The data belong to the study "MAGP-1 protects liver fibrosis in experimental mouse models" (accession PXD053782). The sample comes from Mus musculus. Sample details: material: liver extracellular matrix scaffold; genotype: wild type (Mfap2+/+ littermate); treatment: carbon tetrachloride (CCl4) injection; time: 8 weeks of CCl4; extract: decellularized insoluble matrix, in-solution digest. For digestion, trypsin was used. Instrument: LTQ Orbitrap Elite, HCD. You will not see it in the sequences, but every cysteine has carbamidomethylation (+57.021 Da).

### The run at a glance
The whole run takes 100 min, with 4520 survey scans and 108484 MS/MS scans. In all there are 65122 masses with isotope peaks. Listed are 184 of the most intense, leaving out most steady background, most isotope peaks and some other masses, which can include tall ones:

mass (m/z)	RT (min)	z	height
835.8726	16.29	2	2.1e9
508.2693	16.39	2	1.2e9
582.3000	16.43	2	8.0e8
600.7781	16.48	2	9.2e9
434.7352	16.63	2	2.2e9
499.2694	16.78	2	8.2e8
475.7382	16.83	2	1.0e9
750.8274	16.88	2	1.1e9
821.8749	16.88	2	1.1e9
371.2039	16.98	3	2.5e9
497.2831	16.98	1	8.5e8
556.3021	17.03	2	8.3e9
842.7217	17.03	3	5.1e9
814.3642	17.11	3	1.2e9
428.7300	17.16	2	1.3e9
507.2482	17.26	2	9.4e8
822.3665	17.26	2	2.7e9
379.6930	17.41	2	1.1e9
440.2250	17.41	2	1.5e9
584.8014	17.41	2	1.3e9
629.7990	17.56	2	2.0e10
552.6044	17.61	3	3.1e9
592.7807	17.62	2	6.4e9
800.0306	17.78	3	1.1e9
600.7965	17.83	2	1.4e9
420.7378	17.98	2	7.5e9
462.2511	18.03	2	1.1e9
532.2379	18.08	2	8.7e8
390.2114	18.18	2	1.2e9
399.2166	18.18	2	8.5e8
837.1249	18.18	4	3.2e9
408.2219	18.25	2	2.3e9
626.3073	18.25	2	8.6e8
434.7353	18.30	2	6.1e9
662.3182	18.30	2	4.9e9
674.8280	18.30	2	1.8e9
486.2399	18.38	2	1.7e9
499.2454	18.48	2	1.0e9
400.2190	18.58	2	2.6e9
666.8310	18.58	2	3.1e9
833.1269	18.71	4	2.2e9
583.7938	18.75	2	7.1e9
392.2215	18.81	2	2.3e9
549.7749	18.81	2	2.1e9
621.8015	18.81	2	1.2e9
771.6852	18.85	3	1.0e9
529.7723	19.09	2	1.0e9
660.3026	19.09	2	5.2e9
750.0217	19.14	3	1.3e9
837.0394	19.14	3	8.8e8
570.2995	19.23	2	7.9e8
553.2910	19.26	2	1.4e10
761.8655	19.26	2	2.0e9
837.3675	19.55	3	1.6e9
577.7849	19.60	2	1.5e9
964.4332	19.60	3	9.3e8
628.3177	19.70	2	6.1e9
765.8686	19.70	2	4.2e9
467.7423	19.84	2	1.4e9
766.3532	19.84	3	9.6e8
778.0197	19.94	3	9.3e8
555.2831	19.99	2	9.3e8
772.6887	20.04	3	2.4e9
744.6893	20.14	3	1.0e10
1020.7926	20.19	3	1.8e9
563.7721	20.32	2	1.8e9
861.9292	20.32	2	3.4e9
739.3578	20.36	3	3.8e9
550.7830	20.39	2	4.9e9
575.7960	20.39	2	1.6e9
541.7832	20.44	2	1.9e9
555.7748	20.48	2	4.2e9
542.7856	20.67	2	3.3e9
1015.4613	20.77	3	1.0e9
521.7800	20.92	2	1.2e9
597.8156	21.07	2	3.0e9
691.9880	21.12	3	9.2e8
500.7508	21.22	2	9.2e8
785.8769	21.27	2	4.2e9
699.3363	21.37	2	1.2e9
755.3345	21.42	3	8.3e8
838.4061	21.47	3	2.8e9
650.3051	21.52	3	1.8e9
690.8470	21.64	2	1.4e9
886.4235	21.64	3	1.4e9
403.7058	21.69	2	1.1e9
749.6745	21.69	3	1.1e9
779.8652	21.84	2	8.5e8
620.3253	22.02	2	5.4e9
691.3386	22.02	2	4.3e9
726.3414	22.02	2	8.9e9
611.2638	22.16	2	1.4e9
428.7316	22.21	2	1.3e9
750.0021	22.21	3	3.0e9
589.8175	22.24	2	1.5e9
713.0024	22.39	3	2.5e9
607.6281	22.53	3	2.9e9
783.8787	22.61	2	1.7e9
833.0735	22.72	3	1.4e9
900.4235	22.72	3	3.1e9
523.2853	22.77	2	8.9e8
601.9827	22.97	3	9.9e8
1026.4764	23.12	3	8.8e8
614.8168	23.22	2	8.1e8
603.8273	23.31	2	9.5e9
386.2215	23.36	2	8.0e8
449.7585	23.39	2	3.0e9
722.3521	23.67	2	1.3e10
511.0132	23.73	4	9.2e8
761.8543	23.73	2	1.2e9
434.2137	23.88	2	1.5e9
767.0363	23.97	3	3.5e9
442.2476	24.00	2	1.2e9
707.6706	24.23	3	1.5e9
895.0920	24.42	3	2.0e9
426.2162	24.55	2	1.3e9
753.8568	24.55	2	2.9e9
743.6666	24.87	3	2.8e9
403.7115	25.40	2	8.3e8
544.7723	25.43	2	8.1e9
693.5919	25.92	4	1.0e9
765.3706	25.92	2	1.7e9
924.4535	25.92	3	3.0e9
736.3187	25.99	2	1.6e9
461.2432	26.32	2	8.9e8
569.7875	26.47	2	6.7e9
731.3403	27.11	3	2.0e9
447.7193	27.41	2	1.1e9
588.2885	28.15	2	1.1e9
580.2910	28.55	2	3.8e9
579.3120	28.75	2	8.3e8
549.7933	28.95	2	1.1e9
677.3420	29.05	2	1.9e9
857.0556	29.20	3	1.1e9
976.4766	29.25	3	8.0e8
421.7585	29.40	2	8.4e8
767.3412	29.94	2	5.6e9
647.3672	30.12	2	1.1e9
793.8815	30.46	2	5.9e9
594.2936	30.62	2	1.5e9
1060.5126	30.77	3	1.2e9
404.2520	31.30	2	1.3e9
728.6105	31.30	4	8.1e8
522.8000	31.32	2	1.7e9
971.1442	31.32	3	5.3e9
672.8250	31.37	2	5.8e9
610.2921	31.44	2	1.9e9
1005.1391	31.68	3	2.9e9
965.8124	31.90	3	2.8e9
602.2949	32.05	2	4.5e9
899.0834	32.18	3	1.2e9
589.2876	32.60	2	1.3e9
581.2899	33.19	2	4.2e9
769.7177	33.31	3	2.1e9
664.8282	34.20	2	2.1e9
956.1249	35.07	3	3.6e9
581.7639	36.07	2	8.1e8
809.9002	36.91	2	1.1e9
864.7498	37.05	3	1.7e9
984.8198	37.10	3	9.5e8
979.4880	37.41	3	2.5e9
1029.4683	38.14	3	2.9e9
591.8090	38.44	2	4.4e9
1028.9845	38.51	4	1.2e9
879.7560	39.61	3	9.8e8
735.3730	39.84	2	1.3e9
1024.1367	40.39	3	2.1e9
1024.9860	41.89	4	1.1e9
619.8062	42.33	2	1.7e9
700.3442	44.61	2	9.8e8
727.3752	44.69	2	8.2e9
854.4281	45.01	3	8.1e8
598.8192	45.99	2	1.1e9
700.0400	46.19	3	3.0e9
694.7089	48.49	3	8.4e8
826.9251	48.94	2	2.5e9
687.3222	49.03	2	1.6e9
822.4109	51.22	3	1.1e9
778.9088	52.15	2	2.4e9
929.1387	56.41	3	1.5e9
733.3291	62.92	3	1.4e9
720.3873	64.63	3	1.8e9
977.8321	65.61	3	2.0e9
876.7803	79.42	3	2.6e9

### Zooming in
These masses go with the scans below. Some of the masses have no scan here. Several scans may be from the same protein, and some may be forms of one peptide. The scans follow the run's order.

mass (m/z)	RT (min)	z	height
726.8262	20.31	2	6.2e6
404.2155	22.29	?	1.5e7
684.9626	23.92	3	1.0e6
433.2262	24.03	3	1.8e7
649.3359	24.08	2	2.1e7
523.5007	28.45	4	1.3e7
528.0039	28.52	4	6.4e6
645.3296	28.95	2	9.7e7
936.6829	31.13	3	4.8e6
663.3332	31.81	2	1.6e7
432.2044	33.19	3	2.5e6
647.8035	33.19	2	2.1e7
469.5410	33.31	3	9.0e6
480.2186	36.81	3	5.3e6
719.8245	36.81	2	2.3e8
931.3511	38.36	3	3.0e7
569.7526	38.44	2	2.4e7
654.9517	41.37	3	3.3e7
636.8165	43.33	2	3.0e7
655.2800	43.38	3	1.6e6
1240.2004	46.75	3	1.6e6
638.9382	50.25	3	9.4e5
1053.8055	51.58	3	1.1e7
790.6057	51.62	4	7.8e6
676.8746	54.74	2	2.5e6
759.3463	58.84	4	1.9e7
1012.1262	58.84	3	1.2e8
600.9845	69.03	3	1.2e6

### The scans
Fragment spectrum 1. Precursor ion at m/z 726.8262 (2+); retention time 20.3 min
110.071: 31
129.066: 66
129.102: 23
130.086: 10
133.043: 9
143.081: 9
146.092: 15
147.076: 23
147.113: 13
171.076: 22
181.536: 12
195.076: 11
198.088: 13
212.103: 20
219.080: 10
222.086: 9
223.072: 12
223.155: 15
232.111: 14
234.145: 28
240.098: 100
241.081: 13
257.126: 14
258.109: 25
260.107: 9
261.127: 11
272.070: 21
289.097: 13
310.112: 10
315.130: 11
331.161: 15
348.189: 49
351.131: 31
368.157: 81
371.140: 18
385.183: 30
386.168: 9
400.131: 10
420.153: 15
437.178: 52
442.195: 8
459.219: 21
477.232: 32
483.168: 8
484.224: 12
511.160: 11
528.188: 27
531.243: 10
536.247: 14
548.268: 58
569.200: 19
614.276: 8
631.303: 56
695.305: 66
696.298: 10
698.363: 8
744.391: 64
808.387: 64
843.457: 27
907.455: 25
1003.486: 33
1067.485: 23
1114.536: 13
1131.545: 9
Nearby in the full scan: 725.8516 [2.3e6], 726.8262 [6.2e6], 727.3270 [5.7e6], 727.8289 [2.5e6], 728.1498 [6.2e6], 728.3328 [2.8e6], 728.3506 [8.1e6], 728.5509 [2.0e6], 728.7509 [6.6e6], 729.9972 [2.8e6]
Assignments:
- y1+ +K, 147.113
- y2+ +S, 234.145
- y3+ +N, 348.189
- y4+ +E, 477.232
- y5+ +A, 548.268
- y6+ +M(+15.99), 695.305
- y7+ +I, 808.387
- y8+ +V, 907.455
- y9+ +C, 1067.485
- b2+ +EQ, 258.109
- b3+ +Q, 386.168
- y1-H2O+, 129.102
- y1-NH3+, 130.086
- y3-NH3+, 331.161
- y4-H2O+, 459.219
- y5-NH3+, 531.243
- y6-CH4SO+, 631.303
- y7-CH4SO+, 744.391
- y8-CH4SO+, 843.457
- y9-CH4SO+, 1003.486
- y10-CH4SO+, 1131.545
- b2-H2O+, 240.098
- b2-NH3+, 241.081
- b3-H2O+, 368.157
- b4-H2O+, 528.188
- internal M(+15.99)A, 219.080
- internal CV-CO, 232.111
- internal QQ, 257.126
- internal CV, 260.107
- internal IM(+15.99), 261.127
- internal QC, 289.097
- internal AEN, 315.130
- imm. C(cam), 133.043
Assignment: EQQCVIM(+15.99)AENSK
How sure: 99%

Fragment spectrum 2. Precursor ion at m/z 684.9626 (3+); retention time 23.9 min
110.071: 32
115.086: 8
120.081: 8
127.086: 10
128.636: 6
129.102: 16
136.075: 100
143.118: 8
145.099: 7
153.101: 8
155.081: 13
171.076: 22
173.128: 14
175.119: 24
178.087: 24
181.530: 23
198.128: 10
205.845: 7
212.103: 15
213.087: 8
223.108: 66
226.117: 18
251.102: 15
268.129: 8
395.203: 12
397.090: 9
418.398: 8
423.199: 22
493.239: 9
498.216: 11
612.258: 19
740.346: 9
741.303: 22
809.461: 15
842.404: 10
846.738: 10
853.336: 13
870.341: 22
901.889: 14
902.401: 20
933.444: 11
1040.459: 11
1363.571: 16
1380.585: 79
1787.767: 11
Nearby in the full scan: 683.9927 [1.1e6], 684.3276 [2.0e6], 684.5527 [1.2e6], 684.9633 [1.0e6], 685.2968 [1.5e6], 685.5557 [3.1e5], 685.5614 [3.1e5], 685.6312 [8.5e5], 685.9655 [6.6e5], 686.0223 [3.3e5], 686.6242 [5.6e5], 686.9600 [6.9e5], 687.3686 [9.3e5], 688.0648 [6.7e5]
Assignments:
- y1+ +R, 175.119
- y3+ +YC, 498.216
- y4+ +N, 612.258
- y5+ +E, 741.303
- y6+ +E, 870.341
- y8+ +GL, 1040.459
- y11+ +PNE, 1380.585
- y15++, 901.889
- b2+ +YS, 251.102
- y11-NH3+, 1363.571
- a2+, 223.108
- internal PN, 212.103
- internal PSTH, 423.199
- imm. H, 110.071
- imm. Y, 136.075
Assignment: YSPSTHPNEGLEENYCR
How sure: 99%

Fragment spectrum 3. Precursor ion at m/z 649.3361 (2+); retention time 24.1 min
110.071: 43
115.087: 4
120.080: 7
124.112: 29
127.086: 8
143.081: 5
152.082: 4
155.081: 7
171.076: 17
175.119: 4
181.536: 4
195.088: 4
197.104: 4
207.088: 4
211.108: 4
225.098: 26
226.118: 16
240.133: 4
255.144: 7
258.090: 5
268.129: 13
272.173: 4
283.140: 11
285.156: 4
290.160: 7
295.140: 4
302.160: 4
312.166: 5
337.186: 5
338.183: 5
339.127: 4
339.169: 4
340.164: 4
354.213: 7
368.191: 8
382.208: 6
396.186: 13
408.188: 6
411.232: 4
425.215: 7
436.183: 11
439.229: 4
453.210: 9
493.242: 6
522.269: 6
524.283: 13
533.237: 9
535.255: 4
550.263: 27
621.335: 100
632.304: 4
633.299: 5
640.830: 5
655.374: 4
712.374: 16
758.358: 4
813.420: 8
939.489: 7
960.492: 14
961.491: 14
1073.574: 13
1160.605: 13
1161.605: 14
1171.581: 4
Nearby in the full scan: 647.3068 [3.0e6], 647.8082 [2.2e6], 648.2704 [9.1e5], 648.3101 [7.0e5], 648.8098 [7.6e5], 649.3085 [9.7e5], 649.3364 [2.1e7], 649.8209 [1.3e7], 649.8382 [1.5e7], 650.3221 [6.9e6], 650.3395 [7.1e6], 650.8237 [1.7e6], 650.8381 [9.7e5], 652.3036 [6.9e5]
Assignments:
- y1+ +R, 175.119
- y2+ +P, 272.173
- y6+, 712.374
- y7+ +T, 813.420
- y8+ +F, 960.492
- y9+ +I, 1073.574
- y10+ +S, 1160.605
- b2+ +HS, 225.098
- b3+ +I, 338.183
- y2-NH3+, 255.144
- b2-H2O+, 207.088
- a2+, 197.104
- prec-NH3++, 640.830
- imm. H, 110.071
- imm. F, 120.080
- y8+ M+1, 961.491
- y10+ M+1, 1161.605
Assignment: HSIFTPQTNPR
How sure: 99%

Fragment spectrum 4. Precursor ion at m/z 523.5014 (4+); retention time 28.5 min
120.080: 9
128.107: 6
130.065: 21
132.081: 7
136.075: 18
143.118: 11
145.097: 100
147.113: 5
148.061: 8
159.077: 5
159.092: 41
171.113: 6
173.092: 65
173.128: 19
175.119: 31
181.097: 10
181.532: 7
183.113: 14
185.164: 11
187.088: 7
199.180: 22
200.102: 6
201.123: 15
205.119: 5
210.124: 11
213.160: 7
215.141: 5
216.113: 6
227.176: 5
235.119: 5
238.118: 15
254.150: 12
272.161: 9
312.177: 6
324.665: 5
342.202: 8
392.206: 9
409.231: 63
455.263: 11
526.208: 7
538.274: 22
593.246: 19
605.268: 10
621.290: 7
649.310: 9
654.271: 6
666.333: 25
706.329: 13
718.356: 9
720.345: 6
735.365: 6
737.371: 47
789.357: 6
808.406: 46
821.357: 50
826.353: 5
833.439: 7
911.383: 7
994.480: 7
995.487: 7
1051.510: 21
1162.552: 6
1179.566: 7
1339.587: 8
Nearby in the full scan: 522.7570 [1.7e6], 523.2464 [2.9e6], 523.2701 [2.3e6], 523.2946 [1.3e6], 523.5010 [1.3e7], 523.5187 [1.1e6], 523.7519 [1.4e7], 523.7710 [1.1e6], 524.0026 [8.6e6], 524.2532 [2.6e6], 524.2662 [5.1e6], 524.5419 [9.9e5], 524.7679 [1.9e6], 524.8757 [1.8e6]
Assignments:
- y1+ +R, 175.119
- y2+ +H, 312.177
- y3+ +P, 409.231
- y3++, 205.119
- y4+ +E, 538.274
- y5+ +Q, 666.333
- y6+ +A, 737.371
- y7+ +A, 808.406
- y8+ +W, 994.480
- y9+ +G, 1051.510
- y10+ +Q, 1179.566
- y11+ +C, 1339.587
- b2+ +TA, 173.092
- b3+ +V, 272.161
- y3-NH3+, 392.206
- y5-NH3+, 649.310
- y5-H2O++, 324.665
- y6-NH3+, 720.345
- y10-NH3+, 1162.552
- b3-H2O+, 254.150
- a2+, 145.097
- internal AV-CO, 143.118
- internal AV, 171.113
- internal VT-CO, 173.128
- internal T(-18.01)P, 181.097
- internal VT-H2O, 183.113
- internal AQ, 200.102
- internal VT, 201.123
- internal PH, 235.119
- internal GT(-18.01)P, 238.118
- imm. W, 159.092
- y8+ M+1, 995.487
Assignment: TAVTAAGT(-18.01)PCQGWAAQEPHR
How sure: 45%
Close rivals: TAVT(-18.01)AAGTPCQGWAAQEPHR (45%)
The doubt is over which residue is modified.

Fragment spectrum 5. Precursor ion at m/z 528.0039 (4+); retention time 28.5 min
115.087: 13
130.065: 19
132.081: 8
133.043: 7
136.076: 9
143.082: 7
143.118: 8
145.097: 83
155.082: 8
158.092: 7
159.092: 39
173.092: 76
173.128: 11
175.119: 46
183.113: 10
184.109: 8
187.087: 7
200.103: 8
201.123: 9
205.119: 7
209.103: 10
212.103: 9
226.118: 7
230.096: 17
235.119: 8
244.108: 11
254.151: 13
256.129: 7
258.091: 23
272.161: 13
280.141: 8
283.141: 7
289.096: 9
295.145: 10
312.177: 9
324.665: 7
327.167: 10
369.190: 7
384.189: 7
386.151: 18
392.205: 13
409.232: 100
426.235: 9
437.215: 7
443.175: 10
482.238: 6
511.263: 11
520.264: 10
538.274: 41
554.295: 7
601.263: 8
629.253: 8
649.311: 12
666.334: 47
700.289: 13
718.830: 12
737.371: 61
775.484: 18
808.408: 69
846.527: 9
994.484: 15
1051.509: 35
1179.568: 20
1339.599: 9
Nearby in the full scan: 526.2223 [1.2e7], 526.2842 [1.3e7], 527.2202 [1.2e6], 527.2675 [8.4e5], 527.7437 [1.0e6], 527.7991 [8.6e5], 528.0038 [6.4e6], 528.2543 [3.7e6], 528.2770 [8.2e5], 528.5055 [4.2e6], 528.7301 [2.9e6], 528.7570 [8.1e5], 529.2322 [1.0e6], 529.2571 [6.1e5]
Assignments:
- y1+ +R, 175.119
- y2+ +H, 312.177
- y3+ +P, 409.232
- y3++, 205.119
- y4+ +E, 538.274
- y5+ +Q, 666.334
- y6+ +A, 737.371
- y6++, 369.190
- y7+ +A, 808.408
- y8+ +W, 994.484
- y9+ +G, 1051.509
- y10+ +Q, 1179.568
- y11+ +C, 1339.599
- y12++ +P, 718.830
- b2+ +TA, 173.092
- b3+ +V, 272.161
- y1-NH3+, 158.092
- y3-NH3+, 392.205
- y4-H2O+, 520.264
- y5-NH3+, 649.311
- y5-H2O++, 324.665
- b2-H2O+, 155.082
- b3-H2O+, 254.151
- b5-H2O+, 426.235
- b7-H2O+, 554.295
- a2+, 145.097
- internal AA-CO, 115.087
- internal AA, 143.082
- internal VT-CO, 173.128
- internal VT-H2O, 183.113
- internal AQ, 200.103
- internal VT, 201.123
- internal PC-CO, 230.096
- internal PH, 235.119
- internal GW, 244.108
- internal GTP, 256.129
- internal PC, 258.091
- internal CQ, 289.096
- internal AGTP, 327.167
- internal PCQ, 386.151
- internal PCQG, 443.175
- internal PCQGW, 629.253
- internal PCQGWA, 700.289
- imm. C(cam), 133.043
- imm. W, 159.092
Assignment: TAVTAAGTPCQGWAAQEPHR
How sure: 99%

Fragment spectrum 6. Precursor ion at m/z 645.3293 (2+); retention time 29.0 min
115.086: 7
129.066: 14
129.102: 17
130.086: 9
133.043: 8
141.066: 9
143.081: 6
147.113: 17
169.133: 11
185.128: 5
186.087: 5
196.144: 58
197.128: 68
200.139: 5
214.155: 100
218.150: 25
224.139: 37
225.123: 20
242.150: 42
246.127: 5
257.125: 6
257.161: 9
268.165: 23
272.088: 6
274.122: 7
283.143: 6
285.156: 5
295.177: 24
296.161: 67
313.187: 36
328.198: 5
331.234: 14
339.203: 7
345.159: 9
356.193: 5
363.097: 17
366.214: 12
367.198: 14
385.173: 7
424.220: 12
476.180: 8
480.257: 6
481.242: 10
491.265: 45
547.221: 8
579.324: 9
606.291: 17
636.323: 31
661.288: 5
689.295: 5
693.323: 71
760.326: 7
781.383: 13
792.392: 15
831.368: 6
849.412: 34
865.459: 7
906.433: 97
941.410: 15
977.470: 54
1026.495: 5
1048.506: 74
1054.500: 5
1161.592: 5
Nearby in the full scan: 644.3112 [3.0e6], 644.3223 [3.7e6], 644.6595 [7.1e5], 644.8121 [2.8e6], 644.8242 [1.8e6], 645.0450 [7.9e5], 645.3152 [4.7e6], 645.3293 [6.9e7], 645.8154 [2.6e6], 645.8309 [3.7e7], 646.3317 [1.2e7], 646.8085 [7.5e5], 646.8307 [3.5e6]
Assignments:
- y1+ +K, 147.113
- y2+ +A, 218.150
- y3+ +L, 331.234
- y4+ +C, 491.265
- y5+ +D, 606.291
- y6+ +S, 693.323
- y7+ +V, 792.392
- y8+ +G, 849.412
- y9+ +G, 906.433
- y10+ +A, 977.470
- y11+ +A, 1048.506
- y12+ +L, 1161.592
- b2+ +QL, 242.150
- b3+ +A, 313.187
- y1-H2O+, 129.102
- y1-NH3+, 130.086
- y2-H2O+, 200.139
- b2-H2O+, 224.139
- b2-NH3+, 225.123
- b3-H2O+, 295.177
- b3-NH3+, 296.161
- b4-H2O+, 366.214
- b4-NH3+, 367.198
- b5-NH3+, 424.220
- b6-H2O+, 480.257
- b6-NH3+, 481.242
- b7-H2O+, 579.324
- b9-H2O+, 781.383
- b10-H2O+, 941.410
- b11-H2O+, 1054.500
- a2+, 214.155
- prec-H2O++, 636.323
- internal AA-CO, 115.086
- internal AG, 129.066
- internal AA, 143.081
- internal LA, 185.128
- internal AGG, 186.087
- internal CL-CO, 246.127
- internal AAGG, 257.125
- internal CL, 274.122
- internal AGGV, 285.156
- internal CLA, 345.159
- internal SDC, 363.097
- internal SDCL, 476.180
- imm. C(cam), 133.043
Assignment: QLAAGGVSDCLAK
How sure: 99%

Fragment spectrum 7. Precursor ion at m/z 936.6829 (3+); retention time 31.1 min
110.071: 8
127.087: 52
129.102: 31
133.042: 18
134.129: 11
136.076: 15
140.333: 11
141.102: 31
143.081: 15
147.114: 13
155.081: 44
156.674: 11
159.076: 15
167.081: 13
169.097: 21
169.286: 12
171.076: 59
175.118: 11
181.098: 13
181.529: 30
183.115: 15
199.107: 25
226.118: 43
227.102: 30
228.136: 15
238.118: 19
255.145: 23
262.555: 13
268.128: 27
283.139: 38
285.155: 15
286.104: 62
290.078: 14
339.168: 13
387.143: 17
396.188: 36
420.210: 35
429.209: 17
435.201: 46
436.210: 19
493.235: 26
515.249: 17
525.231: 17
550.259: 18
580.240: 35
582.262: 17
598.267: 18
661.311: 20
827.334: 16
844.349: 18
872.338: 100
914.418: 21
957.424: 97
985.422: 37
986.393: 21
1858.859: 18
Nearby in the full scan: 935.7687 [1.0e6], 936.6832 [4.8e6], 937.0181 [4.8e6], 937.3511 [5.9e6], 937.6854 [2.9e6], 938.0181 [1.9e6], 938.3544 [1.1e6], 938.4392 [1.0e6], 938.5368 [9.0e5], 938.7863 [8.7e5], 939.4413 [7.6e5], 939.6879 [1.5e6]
Assignments:
- y1+ +K, 147.114
- y4+ +SGE, 420.210
- y5+ +C, 580.240
- b3+ +RYD, 435.201
- b4+ +Y, 598.267
- b6+ +CN, 872.338
- b7+ +I, 985.422
- y1-H2O+, 129.102
- a6+, 844.349
- a7+, 957.424
- imm. C(cam), 133.042
- imm. Y, 136.076
Assignment: RYDYCNIPECEEECM(+15.99)YCSGEK
How sure: 90%

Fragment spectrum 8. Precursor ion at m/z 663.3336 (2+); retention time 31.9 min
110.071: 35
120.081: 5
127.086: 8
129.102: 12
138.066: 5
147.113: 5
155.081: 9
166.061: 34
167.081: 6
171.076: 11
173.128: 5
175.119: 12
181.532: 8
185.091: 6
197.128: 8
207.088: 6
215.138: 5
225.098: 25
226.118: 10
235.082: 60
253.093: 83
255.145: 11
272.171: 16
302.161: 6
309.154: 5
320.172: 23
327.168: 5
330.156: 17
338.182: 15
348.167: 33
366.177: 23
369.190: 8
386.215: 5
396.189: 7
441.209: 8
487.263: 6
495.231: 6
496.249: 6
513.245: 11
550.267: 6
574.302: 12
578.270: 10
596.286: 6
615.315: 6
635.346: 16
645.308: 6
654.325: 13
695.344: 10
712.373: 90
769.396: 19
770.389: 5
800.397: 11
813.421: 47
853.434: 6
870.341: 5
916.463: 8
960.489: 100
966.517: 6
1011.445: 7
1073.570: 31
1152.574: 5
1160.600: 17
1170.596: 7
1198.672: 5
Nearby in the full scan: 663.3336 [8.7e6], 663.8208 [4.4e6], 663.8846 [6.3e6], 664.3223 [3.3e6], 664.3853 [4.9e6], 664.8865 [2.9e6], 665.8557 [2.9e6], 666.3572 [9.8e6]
Relative to scan 3, the neutral mass is about 28.00 Da heavier. Recurring here: scan 3's y1+, y2+, y6+, y7+, y8+, y9+ and y10+. Shifted by that mass: scan 3's b2+ to 253.093, b3+ to 366.177.
Assignments:
- y1+ +R, 175.119
- y2+ +P, 272.171
- y3+ +N, 386.215
- y4+ +T, 487.263
- y5+ +Q, 615.315
- y6+ +P, 712.373
- y7+ +T, 813.421
- y8+ +F, 960.489
- y9+ +I, 1073.570
- y10+ +S, 1160.600
- b1+ +(+27.99)-H, 166.061
- b2+ +S, 253.093
- b3+ +I, 366.177
- b4+ +F, 513.245
- y2-NH3+, 255.145
- y3-NH3+, 369.190
- y6-NH3+, 695.344
- b2-H2O+, 235.082
- b3-H2O+, 348.167
- b4-H2O+, 495.231
- b5-H2O+, 596.286
- a1+, 138.066
- a2+, 225.098
- a3+, 338.182
- prec-H2O++, 654.325
- internal PQ, 226.118
- internal TPQ-H2O, 309.154
- internal TPQ, 327.168
- internal PQTN, 441.209
- imm. H, 110.071
- imm. F, 120.081
Assignment: (+27.99)-HSIFTPQTNPR
How sure: 90%

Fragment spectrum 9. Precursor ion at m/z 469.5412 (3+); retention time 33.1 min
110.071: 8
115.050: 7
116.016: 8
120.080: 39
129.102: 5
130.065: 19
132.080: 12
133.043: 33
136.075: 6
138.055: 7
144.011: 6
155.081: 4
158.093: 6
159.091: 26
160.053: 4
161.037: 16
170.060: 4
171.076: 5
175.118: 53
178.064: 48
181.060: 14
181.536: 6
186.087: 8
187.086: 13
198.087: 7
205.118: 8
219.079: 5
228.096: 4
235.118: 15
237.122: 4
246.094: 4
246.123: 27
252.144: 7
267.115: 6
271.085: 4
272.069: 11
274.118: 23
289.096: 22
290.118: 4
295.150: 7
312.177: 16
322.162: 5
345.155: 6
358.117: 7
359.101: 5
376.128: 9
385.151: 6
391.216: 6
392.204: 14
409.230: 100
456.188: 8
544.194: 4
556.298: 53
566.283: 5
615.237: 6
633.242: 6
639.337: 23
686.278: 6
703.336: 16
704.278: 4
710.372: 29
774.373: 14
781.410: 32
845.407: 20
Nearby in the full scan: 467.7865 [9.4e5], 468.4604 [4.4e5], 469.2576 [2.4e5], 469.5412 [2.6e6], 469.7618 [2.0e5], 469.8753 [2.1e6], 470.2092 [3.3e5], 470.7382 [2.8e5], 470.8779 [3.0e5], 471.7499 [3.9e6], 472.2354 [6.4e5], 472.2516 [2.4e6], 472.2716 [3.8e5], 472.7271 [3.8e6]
Assignments:
- y1+ +R, 175.118
- y2+ +H, 312.177
- y3+ +P, 409.230
- y3++, 205.118
- y4+ +F, 556.298
- y5+ +M(+15.99), 703.336
- y6+ +A, 774.373
- y7+ +A, 845.407
- b2+ +CQ, 289.096
- b3+ +S, 376.128
- b5+ +WA, 633.242
- b6+ +A, 704.278
- y1-NH3+, 158.093
- y2-NH3+, 295.150
- y3-NH3+, 392.204
- y5-CH4SO+, 639.337
- y6-CH4SO+, 710.372
- y7-CH4SO+, 781.410
- b2-H2O+, 271.085
- b2-NH3+, 272.069
- b3-H2O+, 358.117
- b3-NH3+, 359.101
- b4-H2O+, 544.194
- b5-H2O+, 615.237
- a1+, 133.043
- internal AM(+15.99), 219.079
- internal PH, 235.118
- internal SW-CO, 246.123
- internal SW, 274.118
- internal AAM(+15.99), 290.118
- internal SWA, 345.155
- imm. H, 110.071
- imm. F, 120.080
- imm. W, 159.091
Assignment: CQSWAAM(+15.99)FPHR
How sure: 99%

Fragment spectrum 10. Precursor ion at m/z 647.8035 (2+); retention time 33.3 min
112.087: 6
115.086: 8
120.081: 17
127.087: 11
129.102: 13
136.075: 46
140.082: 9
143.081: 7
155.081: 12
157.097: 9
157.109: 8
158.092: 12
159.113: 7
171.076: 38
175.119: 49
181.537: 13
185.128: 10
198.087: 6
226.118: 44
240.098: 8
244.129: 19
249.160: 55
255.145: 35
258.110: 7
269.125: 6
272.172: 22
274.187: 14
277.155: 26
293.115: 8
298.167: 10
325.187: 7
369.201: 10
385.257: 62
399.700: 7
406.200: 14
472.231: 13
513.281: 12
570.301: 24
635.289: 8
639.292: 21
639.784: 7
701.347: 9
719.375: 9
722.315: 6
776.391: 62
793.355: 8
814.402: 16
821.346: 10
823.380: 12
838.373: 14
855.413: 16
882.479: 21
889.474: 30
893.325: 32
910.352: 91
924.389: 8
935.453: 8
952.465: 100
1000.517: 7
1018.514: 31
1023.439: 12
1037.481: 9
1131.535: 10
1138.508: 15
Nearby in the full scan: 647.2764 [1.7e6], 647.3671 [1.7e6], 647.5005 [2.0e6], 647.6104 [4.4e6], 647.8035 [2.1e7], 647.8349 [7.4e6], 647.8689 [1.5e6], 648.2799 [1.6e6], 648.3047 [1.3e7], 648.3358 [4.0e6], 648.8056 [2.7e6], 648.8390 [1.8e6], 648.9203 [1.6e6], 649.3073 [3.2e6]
Assignments:
- y1+ +R, 175.119
- y2+ +P, 272.172
- y3+ +I, 385.257
- y6+ +YCD, 823.380
- y8+ +WE, 1138.508
- b3+ +RWE, 472.231
- b4+ +Y, 635.289
- b6+ +CD, 910.352
- b7+ +I, 1023.439
- y1-H2O+, 157.109
- y1-NH3+, 158.092
- y2-NH3+, 255.145
- b6-NH3+, 893.325
- prec-NH3++, 639.292
- imm. R-NH3, 112.087
- imm. Y, 136.075
Assignment: RWEYCDIPR
How sure: 99%

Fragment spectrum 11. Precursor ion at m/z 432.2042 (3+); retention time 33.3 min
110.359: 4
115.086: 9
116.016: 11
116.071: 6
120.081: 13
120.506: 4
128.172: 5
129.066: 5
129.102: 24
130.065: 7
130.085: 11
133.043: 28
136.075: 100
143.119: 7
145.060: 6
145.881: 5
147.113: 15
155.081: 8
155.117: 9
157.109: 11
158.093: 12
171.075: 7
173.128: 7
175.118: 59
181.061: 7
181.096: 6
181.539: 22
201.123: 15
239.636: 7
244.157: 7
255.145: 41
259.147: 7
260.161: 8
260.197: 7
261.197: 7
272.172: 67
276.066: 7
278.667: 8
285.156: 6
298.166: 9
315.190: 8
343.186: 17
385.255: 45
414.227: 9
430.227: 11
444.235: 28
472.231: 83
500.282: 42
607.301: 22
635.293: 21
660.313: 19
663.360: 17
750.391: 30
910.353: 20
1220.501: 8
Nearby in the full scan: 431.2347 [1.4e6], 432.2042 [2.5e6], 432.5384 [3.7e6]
The same neutral mass as scan 10, in a different charge state and at about the same time. Shared peaks include scan 10's b3+, b4+, b6+, y1+, y2+ and y3+.
Assignments:
- y1+ +R, 175.118
- y2+ +P, 272.172
- y3+ +I, 385.255
- y4+ +D, 500.282
- y5+ +C, 660.313
- b2+ +RW, 343.186
- b3+ +E, 472.231
- b4+ +Y, 635.293
- b6+ +CD, 910.353
- y1-H2O+, 157.109
- y1-NH3+, 158.093
- y2-NH3+, 255.145
- a2+, 315.190
- a3+, 444.235
- a4+, 607.301
- internal CD, 276.066
- imm. C(cam), 133.043
- imm. Y, 136.075
Assignment: RWEYCDIPR
How sure: 99%

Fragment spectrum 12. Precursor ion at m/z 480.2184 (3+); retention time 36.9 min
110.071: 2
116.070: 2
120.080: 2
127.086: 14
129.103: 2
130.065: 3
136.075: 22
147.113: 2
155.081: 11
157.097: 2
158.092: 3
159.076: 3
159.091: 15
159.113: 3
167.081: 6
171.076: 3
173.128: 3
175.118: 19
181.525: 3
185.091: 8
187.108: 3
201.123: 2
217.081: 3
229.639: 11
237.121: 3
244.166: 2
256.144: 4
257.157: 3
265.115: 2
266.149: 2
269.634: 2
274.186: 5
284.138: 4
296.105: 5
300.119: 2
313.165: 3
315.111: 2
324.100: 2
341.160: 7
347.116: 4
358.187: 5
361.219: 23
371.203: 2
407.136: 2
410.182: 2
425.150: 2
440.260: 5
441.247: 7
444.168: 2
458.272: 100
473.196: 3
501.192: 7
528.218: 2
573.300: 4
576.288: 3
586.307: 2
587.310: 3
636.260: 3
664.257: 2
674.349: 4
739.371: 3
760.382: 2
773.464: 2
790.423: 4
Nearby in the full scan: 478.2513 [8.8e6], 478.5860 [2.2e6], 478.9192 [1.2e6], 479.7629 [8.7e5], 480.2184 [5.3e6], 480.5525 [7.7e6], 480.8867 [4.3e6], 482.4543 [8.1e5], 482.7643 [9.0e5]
Assignments:
- y1+ +R, 175.118
- y2+ +V, 274.186
- y3+ +S, 361.219
- y4+ +P, 458.272
- y4++, 229.639
- y5+ +D, 573.300
- y6+ +T, 674.349
- b2+ +GP, 155.081
- b3+ +W, 341.160
- b4+ +C, 501.192
- b5+ +Y, 664.257
- y1-NH3+, 158.092
- y2-NH3+, 257.157
- y4-H2O+, 440.260
- y4-NH3+, 441.247
- a2+, 127.086
- a3+, 313.165
- a4+, 473.196
- a5+, 636.260
- internal PS-CO, 157.097
- internal SV-CO, 159.113
- internal PS-H2O, 167.081
- internal PS, 185.091
- internal SV, 187.108
- internal TD, 217.081
- internal PW-CO, 256.144
- internal PW, 284.138
- internal CY-CO, 296.105
- internal DPS, 300.119
- internal CY, 324.100
- internal WC, 347.116
- internal CYT-H2O, 407.136
- internal CYT, 425.150
- internal PWC, 444.168
- imm. Y, 136.075
- imm. W, 159.091
Assignment: GPWCYTTDPSVR
How sure: 99%

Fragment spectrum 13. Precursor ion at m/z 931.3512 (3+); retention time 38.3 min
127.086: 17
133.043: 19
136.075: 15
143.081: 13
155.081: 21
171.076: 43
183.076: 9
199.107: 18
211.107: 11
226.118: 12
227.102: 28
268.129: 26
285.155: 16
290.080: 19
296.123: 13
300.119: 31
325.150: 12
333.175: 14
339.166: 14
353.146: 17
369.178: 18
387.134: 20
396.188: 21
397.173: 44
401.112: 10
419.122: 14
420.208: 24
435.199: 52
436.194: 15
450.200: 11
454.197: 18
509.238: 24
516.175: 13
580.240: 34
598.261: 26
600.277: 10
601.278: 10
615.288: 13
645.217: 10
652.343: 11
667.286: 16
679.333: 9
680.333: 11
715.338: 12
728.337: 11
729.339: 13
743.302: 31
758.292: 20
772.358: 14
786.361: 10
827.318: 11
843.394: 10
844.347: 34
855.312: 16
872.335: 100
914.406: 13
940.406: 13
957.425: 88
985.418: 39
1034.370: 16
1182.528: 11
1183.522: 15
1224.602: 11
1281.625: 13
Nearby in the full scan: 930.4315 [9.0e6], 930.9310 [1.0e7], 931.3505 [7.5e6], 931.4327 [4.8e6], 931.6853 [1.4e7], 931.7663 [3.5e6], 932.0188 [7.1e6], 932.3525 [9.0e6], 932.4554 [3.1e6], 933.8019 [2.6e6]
Against scan 7, this peptide measures about 16.00 Da lighter. Recurring here: that scan's b3+, b4+, b6+, b7+, y4+ and y5+.
Assignments:
- y3+ +GEK, 333.175
- y4+ +S, 420.208
- y5+ +C, 580.240
- y6+ +Y, 743.302
- y8+ +CM, 1034.370
- b3+ +RYD, 435.199
- b4+ +Y, 598.261
- b5+ +C, 758.292
- b6+ +N, 872.335
- b7+ +I, 985.418
- b6-NH3+, 855.312
- a7+, 957.425
- internal PEC, 387.134
- internal ECE-H2O, 401.112
- internal ECE, 419.122
- internal PECE, 516.175
- internal PECEE, 645.217
- imm. C(cam), 133.043
- imm. Y, 136.075
Assignment: RYDYCNIPECEEECMYCSGEK
How sure: 99%

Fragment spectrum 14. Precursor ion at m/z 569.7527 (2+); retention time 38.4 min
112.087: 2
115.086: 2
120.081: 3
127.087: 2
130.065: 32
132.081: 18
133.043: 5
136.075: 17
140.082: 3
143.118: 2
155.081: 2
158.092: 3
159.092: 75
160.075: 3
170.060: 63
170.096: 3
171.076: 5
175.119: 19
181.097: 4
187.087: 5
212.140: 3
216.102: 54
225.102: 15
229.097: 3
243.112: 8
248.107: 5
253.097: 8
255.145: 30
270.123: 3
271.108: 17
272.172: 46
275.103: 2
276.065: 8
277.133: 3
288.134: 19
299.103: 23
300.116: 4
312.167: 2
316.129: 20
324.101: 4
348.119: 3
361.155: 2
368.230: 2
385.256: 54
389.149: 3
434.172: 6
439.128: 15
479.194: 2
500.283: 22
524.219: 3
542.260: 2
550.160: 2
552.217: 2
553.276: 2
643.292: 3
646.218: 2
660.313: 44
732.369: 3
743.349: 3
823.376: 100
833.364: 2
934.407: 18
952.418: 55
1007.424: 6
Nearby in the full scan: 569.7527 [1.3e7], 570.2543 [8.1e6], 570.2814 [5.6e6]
Compared with scan 11, the neutral mass is about 156.10 Da lighter. Recurring here: that scan's y1+, y2+, y3+, y4+ and y5+. Shifted by that mass: scan 11's b3+ to 316.129 (b2+ here), b4+ to 479.194 (b3+ here).
Assignments:
- y1+ +R, 175.119
- y2+ +P, 272.172
- y3+ +I, 385.256
- y4+ +D, 500.283
- y5+ +C, 660.313
- y6+ +Y, 823.376
- y7+ +E, 952.418
- b2+ +WE, 316.129
- b3+ +Y, 479.194
- y1-NH3+, 158.092
- y2-NH3+, 255.145
- y3-NH3+, 368.230
- y5-NH3+, 643.292
- y7-H2O+, 934.407
- a2+, 288.134
- internal CD, 276.065
- internal YC, 324.101
- internal CDI, 389.149
- internal YCD, 439.128
- imm. R-NH3, 112.087
- imm. C(cam), 133.043
- imm. Y, 136.075
- imm. W, 159.092
Assignment: WEYCDIPR
How sure: 99%

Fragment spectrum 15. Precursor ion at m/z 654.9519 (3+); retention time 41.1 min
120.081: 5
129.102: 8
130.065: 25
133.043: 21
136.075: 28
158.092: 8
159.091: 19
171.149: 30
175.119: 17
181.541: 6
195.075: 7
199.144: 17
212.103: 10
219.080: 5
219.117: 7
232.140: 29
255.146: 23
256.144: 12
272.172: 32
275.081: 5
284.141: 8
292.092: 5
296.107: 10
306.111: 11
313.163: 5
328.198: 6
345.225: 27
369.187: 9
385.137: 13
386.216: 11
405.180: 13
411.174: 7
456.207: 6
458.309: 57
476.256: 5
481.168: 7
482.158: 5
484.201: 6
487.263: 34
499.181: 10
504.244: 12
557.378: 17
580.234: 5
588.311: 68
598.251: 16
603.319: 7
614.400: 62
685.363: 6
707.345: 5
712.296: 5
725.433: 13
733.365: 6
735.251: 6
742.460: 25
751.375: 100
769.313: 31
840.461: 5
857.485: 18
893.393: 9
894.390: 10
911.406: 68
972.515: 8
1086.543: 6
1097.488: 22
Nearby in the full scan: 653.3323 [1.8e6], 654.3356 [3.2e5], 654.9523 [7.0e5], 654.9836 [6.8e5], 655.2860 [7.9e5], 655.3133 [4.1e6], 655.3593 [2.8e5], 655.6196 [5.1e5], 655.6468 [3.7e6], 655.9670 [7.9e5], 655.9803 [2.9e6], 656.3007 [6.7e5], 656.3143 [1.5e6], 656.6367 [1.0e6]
Assignments:
- y1+ +R, 175.119
- y2+ +P, 272.172
- y3+ +N, 386.216
- y4+ +T, 487.263
- y5+ +T, 588.311
- y6+ +Y, 751.375
- y7+ +C, 911.406
- y7++, 456.207
- y8+ +W, 1097.488
- b2+ +NP, 212.103
- b5+ +DGD, 499.181
- b6+ +V, 598.251
- b7+ +N, 712.296
- b8+ +G, 769.313
- y1-NH3+, 158.092
- y2-NH3+, 255.146
- y3-NH3+, 369.187
- y6-H2O+, 733.365
- y7-H2O+, 893.393
- b2-NH3+, 195.075
- b5-H2O+, 481.168
- b5-NH3+, 482.158
- b6-H2O+, 580.234
- internal PW-CO, 256.144
- internal PW, 284.141
- internal PDGD, 385.137
- imm. C(cam), 133.043
- imm. Y, 136.075
- imm. W, 159.091
- y7-H2O+ M+1, 894.390
Assignment: NPDGDVNGPWCYTTNPR
How sure: 99%
Likely interfering peptide: VVSAM(+15.99)VNCNDDQGVLLGR, charge 3, m/z 654.98; its peaks: b2+ 199.144, y2+ 232.140, y3+ 345.225, y4+ 458.309, y5+ 557.378, b6+ 603.319, y6+ 614.400, y7+ 742.460, y8+ 857.485, y9+ 972.515

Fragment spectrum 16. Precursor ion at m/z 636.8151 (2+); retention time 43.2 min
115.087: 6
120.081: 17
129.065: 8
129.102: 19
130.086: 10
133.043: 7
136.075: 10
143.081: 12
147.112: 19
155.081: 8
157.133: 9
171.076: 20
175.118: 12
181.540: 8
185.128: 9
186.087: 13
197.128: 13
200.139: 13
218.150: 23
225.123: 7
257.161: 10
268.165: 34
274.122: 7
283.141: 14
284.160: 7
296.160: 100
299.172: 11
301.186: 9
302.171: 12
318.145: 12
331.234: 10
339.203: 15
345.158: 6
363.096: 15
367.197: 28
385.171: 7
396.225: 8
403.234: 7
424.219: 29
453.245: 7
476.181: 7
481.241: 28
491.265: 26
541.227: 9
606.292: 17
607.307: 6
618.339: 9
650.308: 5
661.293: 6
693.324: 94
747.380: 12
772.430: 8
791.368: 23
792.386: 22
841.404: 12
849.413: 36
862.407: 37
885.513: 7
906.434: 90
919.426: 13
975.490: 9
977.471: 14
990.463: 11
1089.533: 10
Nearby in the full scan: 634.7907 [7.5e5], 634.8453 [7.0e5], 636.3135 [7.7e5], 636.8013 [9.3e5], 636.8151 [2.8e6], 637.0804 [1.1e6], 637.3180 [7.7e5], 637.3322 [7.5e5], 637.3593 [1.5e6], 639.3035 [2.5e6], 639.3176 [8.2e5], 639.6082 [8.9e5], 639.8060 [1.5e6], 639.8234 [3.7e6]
Relative to scan 6, this peptide measures about 17.03 Da lighter. The peaks in common include scan 6's y3+, y4+, y5+, y6+, y7+, y8+, y9+ and y10+. Shifted by that mass: that scan's b2+ to 225.123, b3+ to 296.160.
Assignments:
- y1+ +K, 147.112
- y2+ +A, 218.150
- y3+ +L, 331.234
- y4+ +C, 491.265
- y5+ +D, 606.292
- y6+ +S, 693.324
- y7+ +V, 792.386
- y8+ +G, 849.413
- y9+ +G, 906.434
- y10+ +A, 977.471
- b2+ +(-17.03)-QL, 225.123
- b3+ +A, 296.160
- b4+ +A, 367.197
- b5+ +G, 424.219
- b6+ +G, 481.241
- y1-H2O+, 129.102
- y1-NH3+, 130.086
- y2-H2O+, 200.139
- b8-NH3+, 650.308
- a2+, 197.128
- a3+, 268.165
- a4+, 339.203
- a5+, 396.225
- a6+, 453.245
- internal AA-CO, 115.087
- internal AG, 129.065
- internal AA, 143.081
- internal AGG, 186.087
- internal CL, 274.122
- internal CLA, 345.158
- internal SDC, 363.096
- internal SDCL, 476.181
- imm. C(cam), 133.043
Assignment: (-17.03)-QLAAGGVSDCLAK
How sure: 99%
Likely interfering peptide: LANIDEAMLQR, charge 2, m/z 637.33; its peaks: y1+ 175.118, b2+ 185.128, b3+ 299.172, y5+ 618.339, y6+ 747.380, y7+ 862.407, y8+ 975.490, y9+ 1089.533

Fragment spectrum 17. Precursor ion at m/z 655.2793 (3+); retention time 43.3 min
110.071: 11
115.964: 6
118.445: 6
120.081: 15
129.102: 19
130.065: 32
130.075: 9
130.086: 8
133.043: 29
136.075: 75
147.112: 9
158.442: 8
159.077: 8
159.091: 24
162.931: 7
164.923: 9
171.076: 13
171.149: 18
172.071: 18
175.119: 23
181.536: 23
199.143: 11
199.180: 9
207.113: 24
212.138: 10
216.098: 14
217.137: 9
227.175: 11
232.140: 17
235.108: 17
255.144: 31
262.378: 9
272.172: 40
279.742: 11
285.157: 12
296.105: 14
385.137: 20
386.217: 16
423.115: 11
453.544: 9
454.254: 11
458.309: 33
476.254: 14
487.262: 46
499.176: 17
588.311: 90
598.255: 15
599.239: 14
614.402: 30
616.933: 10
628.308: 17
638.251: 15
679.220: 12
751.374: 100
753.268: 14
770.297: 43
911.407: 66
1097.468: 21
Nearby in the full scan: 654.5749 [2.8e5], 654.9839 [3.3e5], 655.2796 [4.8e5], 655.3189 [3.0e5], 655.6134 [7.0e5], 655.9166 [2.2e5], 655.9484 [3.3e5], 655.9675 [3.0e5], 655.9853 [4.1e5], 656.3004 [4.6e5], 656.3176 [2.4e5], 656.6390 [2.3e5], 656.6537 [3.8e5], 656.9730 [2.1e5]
Relative to scan 15, this peptide measures about 0.98 Da heavier. Shared peaks include that scan's b5+, y1+, y2+, y3+, y4+, y5+, y6+ and y7+. Shifted by that mass: that scan's b8+ to 770.297.
Assignments:
- y1+ +R, 175.119
- y2+ +P, 272.172
- y3+ +N, 386.217
- y4+ +T, 487.262
- y5+ +T, 588.311
- y6+ +Y, 751.374
- y7+ +C, 911.407
- b5+, 499.176
- b8+ +VN(+0.98)G, 770.297
- y2-NH3+, 255.144
- b8-NH3+, 753.268
- internal TN, 216.098
- internal PDGD, 385.137
- imm. C(cam), 133.043
- imm. Y, 136.075
- imm. W, 159.091
Assignment: NPDGDVN(+0.98)GPWCYTTNPR
How sure: 80%
Close rivals: N(+0.98)PDGDVNGPWCYTTNPR (20%)
The doubt is over which residue is modified.

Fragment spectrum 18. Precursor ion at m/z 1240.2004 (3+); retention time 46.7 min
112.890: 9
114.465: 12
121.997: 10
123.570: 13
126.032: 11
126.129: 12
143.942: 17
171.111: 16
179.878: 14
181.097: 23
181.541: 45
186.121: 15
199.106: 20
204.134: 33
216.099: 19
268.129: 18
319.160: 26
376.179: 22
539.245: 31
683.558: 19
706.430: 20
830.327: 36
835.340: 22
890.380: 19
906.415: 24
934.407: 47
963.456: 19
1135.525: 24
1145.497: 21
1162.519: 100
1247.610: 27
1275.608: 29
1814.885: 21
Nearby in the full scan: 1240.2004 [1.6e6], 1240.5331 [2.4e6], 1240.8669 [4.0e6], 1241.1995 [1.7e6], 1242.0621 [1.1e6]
Assignments:
- y2+ +GK, 204.134
- y3+ +N(+0.98), 319.160
- y4+ +G, 376.179
- y5+ +Y, 539.245
- y7+ +CM, 830.327
- b8+, 835.340
- b9+ +V, 934.407
- b11+ +VE, 1162.519
- b12+ +L, 1275.608
- b11-NH3+, 1145.497
- a9+, 906.415
- a12+, 1247.610
- internal PT-CO, 171.111
- internal PT-H2O, 181.097
- internal PT, 199.106
- internal SQ, 216.099
Assignment: RCSETGGSVVELPTVSQEPSGPSDSETDCMYGN(+0.98)GK
How sure: 90%

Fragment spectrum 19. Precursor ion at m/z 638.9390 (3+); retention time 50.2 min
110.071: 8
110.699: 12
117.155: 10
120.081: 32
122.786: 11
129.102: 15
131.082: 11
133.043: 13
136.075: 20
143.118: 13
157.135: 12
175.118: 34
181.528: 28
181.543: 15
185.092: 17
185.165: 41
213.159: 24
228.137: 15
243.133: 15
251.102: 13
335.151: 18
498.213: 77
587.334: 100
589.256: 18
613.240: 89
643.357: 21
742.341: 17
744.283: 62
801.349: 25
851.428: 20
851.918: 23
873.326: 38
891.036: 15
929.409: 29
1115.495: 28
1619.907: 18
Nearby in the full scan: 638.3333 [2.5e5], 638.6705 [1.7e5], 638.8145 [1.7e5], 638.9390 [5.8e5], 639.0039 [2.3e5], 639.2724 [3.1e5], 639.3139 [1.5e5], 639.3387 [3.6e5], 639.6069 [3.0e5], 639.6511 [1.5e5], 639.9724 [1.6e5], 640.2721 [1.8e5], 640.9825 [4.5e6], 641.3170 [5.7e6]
Assignments:
- y1+ +R, 175.118
- y2+ +C, 335.151
- y3+ +Y, 498.213
- y4+ +N(+0.98), 613.240
- y5+ +M, 744.283
- y6+ +E, 873.326
- b5+, 589.256
- b7+ +PD, 801.349
- b9+ +AG, 929.409
- internal LE, 243.133
- imm. F, 120.081
- imm. C(cam), 133.043
- imm. Y, 136.075
Assignment: TPENFPDAGLEMN(+0.98)YCR
How sure: 99%

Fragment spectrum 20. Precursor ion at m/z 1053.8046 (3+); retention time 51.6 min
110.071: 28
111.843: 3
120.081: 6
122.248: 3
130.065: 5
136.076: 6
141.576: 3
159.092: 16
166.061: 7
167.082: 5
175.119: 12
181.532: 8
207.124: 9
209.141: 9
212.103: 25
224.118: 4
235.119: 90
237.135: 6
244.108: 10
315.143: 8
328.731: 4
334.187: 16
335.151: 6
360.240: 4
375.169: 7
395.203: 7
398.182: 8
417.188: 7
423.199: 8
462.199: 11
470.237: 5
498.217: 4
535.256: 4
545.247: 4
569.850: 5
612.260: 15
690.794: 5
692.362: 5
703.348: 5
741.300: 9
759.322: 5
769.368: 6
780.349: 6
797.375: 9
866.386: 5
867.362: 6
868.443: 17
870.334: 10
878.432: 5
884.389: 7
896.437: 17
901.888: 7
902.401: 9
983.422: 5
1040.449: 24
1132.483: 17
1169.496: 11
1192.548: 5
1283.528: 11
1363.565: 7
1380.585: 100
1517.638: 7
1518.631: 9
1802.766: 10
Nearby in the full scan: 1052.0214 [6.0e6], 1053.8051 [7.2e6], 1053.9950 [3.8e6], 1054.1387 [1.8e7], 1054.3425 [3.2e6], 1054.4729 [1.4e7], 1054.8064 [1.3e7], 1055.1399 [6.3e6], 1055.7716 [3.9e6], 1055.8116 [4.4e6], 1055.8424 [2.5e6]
Against scan 2, this peptide measures about 1106.53 Da heavier. Shared peaks include scan 2's y1+, y3+, y4+, y5+, y6+, y8+, y11+ and y15++.
Assignments:
- y1+ +R, 175.119
- y2+ +C, 335.151
- y3+ +Y, 498.217
- y4+ +N, 612.260
- y5+ +E, 741.300
- y6+ +E, 870.334
- y7+ +L, 983.422
- y8+ +G, 1040.449
- y9+ +E, 1169.496
- y10+ +N, 1283.528
- y11+ +P, 1380.585
- y11++, 690.794
- y12+ +H, 1517.638
- y12++, 759.322
- y15+ +PST, 1802.766
- y15++, 901.888
- y19++, 1132.483
- b2+ +WG, 244.108
- b3+ +A, 315.143
- b7+, 797.375
- b8+ +V, 896.437
- y11-NH3+, 1363.565
- b4-H2O+, 398.182
- b5-H2O+, 545.247
- b8-H2O+, 878.432
- a8+, 868.443
- internal PH-CO, 207.124
- internal HV-CO, 209.141
- internal PN, 212.103
- internal PH, 235.119
- internal HV, 237.135
- internal PHV, 334.187
- internal PSTH, 423.199
- internal PNYS, 462.199
- imm. H, 110.071
- imm. F, 120.081
- imm. Y, 136.076
- imm. W, 159.092
- y12+ M+1, 1518.631
Assignment: WGATFPHVPNYSPSTHPNEGLEENYCR
How sure: 99%

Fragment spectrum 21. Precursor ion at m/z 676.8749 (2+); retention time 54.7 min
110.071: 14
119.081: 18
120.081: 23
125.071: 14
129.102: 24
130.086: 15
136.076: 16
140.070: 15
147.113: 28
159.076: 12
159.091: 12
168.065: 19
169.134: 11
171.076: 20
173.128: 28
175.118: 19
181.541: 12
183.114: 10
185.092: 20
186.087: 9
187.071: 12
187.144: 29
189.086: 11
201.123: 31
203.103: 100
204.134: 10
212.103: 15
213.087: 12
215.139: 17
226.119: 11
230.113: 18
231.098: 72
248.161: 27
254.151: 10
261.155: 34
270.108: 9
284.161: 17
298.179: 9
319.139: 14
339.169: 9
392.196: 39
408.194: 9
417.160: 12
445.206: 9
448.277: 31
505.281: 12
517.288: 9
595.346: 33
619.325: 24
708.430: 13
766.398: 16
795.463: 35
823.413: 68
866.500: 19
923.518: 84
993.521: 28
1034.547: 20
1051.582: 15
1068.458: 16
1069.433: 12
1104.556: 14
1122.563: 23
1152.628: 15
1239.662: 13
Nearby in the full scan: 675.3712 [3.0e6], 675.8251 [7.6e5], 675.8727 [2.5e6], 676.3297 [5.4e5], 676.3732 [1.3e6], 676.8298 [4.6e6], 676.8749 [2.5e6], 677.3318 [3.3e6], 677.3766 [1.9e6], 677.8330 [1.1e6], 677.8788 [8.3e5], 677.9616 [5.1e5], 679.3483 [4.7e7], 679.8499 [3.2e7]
Assignments:
- y1+ +K, 147.113
- y2+ +T, 248.161
- y4+ +SL, 448.277
- y5+ +F, 595.346
- y6+ +L, 708.430
- y7+ +S, 795.463
- y8+ +A, 866.500
- y9+ +G, 923.518
- y10+ +Q, 1051.582
- y11+ +T, 1152.628
- y12+ +S, 1239.662
- b2+ +IS, 201.123
- y1-H2O+, 129.102
- y1-NH3+, 130.086
- y10-NH3+, 1034.547
- y10-H2O++, 517.288
- b2-H2O+, 183.114
- b3-H2O+, 284.161
- a2+, 173.128
- imm. F, 120.081
Assignment: ISTQGASLFSLTK
How sure: 99%

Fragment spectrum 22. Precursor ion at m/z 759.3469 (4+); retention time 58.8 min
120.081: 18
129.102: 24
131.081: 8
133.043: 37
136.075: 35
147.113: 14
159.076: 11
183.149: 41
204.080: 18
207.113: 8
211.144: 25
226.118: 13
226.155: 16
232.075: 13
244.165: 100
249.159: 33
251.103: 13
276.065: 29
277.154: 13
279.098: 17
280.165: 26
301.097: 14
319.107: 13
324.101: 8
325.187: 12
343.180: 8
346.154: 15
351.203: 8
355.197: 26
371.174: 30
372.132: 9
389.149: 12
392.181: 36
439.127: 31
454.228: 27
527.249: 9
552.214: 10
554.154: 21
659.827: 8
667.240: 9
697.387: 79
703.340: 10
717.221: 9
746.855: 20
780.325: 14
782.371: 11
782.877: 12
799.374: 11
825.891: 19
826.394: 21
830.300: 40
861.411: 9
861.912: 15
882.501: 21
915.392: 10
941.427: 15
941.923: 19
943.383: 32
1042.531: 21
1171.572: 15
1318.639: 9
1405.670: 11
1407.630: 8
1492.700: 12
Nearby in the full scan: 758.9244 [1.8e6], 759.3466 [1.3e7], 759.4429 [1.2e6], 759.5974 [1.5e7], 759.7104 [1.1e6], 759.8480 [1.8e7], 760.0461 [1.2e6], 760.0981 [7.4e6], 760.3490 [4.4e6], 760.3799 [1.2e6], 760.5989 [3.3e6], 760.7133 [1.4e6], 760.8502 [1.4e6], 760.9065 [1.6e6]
Assignments:
- y1+ +K, 147.113
- y2+ +P, 244.165
- y6+, 697.387
- y8+ +GK, 882.501
- y9+ +C, 1042.531
- y10+ +E, 1171.572
- y11+ +F, 1318.639
- y11++, 659.827
- y12+ +S, 1405.670
- y12++, 703.340
- y13+ +S, 1492.700
- y13++, 746.855
- y14++ +A, 782.371
- y15++ +S, 825.891
- y16++ +A, 861.411
- y17++ +C, 941.427
- b2+ +LY, 277.154
- b3+ +D, 392.181
- b6+ +YCD, 830.300
- b7+ +I, 943.383
- y1-H2O+, 129.102
- y2-H2O+, 226.155
- y3-H2O+, 355.197
- a2+, 249.159
- a7+, 915.392
- internal AS-CO, 131.081
- internal AS, 159.076
- internal IP-CO, 183.149
- internal CA-CO, 204.080
- internal IP, 211.144
- internal PQ, 226.118
- internal CA, 232.075
- internal YD-CO, 251.103
- internal CD, 276.065
- internal YD, 279.098
- internal CAS-H2O, 301.097
- internal CAS, 319.107
- internal YC, 324.101
- internal PQV, 325.187
- internal CGK, 346.154
- internal PLC, 371.174
- internal CDI, 389.149
- internal DYC, 439.127
- internal PQVE, 454.228
- internal YCDI, 552.214
- internal DYCD, 554.154
- imm. F, 120.081
- imm. C(cam), 133.043
- imm. Y, 136.075
- y14++ M+1, 782.877
- y15++ M+1, 826.394
- y16++ M+1, 861.912
- y17++ M+1, 941.923
Assignment: LYDYCDIPLCASASSFECGKPQVEPK
How sure: 99%

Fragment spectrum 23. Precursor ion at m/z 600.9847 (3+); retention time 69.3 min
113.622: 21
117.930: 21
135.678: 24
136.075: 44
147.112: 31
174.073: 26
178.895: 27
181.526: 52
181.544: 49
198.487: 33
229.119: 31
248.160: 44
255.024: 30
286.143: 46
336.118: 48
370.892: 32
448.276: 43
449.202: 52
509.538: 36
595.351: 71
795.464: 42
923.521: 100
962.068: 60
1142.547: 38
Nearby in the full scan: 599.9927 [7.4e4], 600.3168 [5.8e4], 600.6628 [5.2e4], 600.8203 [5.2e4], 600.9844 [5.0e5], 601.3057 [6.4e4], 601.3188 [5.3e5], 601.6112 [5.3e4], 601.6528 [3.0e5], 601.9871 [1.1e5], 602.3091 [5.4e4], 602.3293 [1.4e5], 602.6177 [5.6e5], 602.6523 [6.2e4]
Relative to scan 21, the neutral mass is about 448.20 Da heavier. The peaks in common include scan 21's y1+, y2+, y4+, y5+, y7+ and y9+.
Assignments:
- y1+ +K, 147.112
- y2+ +T, 248.160
- y4+ +SL, 448.276
- y5+ +F, 595.351
- y7+ +SL, 795.464
- y9+ +GA, 923.521
- b2+ +LD, 229.119
- b3+ +G, 286.143
- b4+ +Y, 449.202
- internal DGY, 336.118
- imm. Y, 136.075
Assignment: LDGYISTQGASLFSLTK
How sure: 99%

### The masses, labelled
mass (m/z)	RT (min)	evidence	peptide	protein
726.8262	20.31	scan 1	EQQCVIM(+15.99)AENSK	Plg
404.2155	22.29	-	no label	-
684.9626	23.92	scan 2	YSPSTHPNEGLEENYCR	Plg
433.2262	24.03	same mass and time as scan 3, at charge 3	HSIFTPQTNPR	Plg
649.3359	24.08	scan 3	HSIFTPQTNPR	Plg
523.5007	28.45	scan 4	TAVTAAGT(-18.01)PCQGWAAQEPHR (site uncertain)	Plg
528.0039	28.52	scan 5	TAVTAAGTPCQGWAAQEPHR	Plg
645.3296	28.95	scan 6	QLAAGGVSDCLAK	Plg
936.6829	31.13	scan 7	RYDYCNIPECEEECM(+15.99)YCSGEK	Plg
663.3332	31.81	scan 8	(+27.99)-HSIFTPQTNPR	Plg
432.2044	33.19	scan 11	RWEYCDIPR	Plg
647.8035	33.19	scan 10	RWEYCDIPR	Plg
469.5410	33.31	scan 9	CQSWAAM(+15.99)FPHR	Plg
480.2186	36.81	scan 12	GPWCYTTDPSVR	Plg
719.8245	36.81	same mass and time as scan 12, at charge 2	GPWCYTTDPSVR	Plg
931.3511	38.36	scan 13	RYDYCNIPECEEECMYCSGEK	Plg
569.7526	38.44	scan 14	WEYCDIPR	Plg
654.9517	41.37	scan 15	NPDGDVNGPWCYTTNPR	Plg
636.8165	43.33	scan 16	(-17.03)-QLAAGGVSDCLAK	Plg
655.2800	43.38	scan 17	NPDGDVN(+0.98)GPWCYTTNPR (site uncertain)	Plg
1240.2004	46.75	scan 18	RCSETGGSVVELPTVSQEPSGPSDSETDCMYGN(+0.98)GK	Plg
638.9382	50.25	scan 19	TPENFPDAGLEMN(+0.98)YCR	Plg
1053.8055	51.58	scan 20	WGATFPHVPNYSPSTHPNEGLEENYCR	Plg
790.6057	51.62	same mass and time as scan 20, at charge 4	WGATFPHVPNYSPSTHPNEGLEENYCR	Plg
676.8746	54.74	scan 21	ISTQGASLFSLTK	Plg
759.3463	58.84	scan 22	LYDYCDIPLCASASSFECGKPQVEPK	Plg
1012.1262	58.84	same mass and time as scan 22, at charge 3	LYDYCDIPLCASASSFECGKPQVEPK	Plg
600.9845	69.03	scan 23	LDGYISTQGASLFSLTK	Plg

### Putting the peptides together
- Scans 1, 2, 3, 4, 5, 6, 7, 8, 9, 10, 11, 12, 13, 14, 15, 16, 17, 18, 19, 20, 21, 22 and 23: 17 peptides of Plasminogen (Plg, P20918). These scans cover residues 22-38, 40-52, 70-81, 127-153, 172-192, 253-261, 398-408, 412-427, 434-445, 453-487, 493-523, 533-549 and 551-576 of its 812 residues.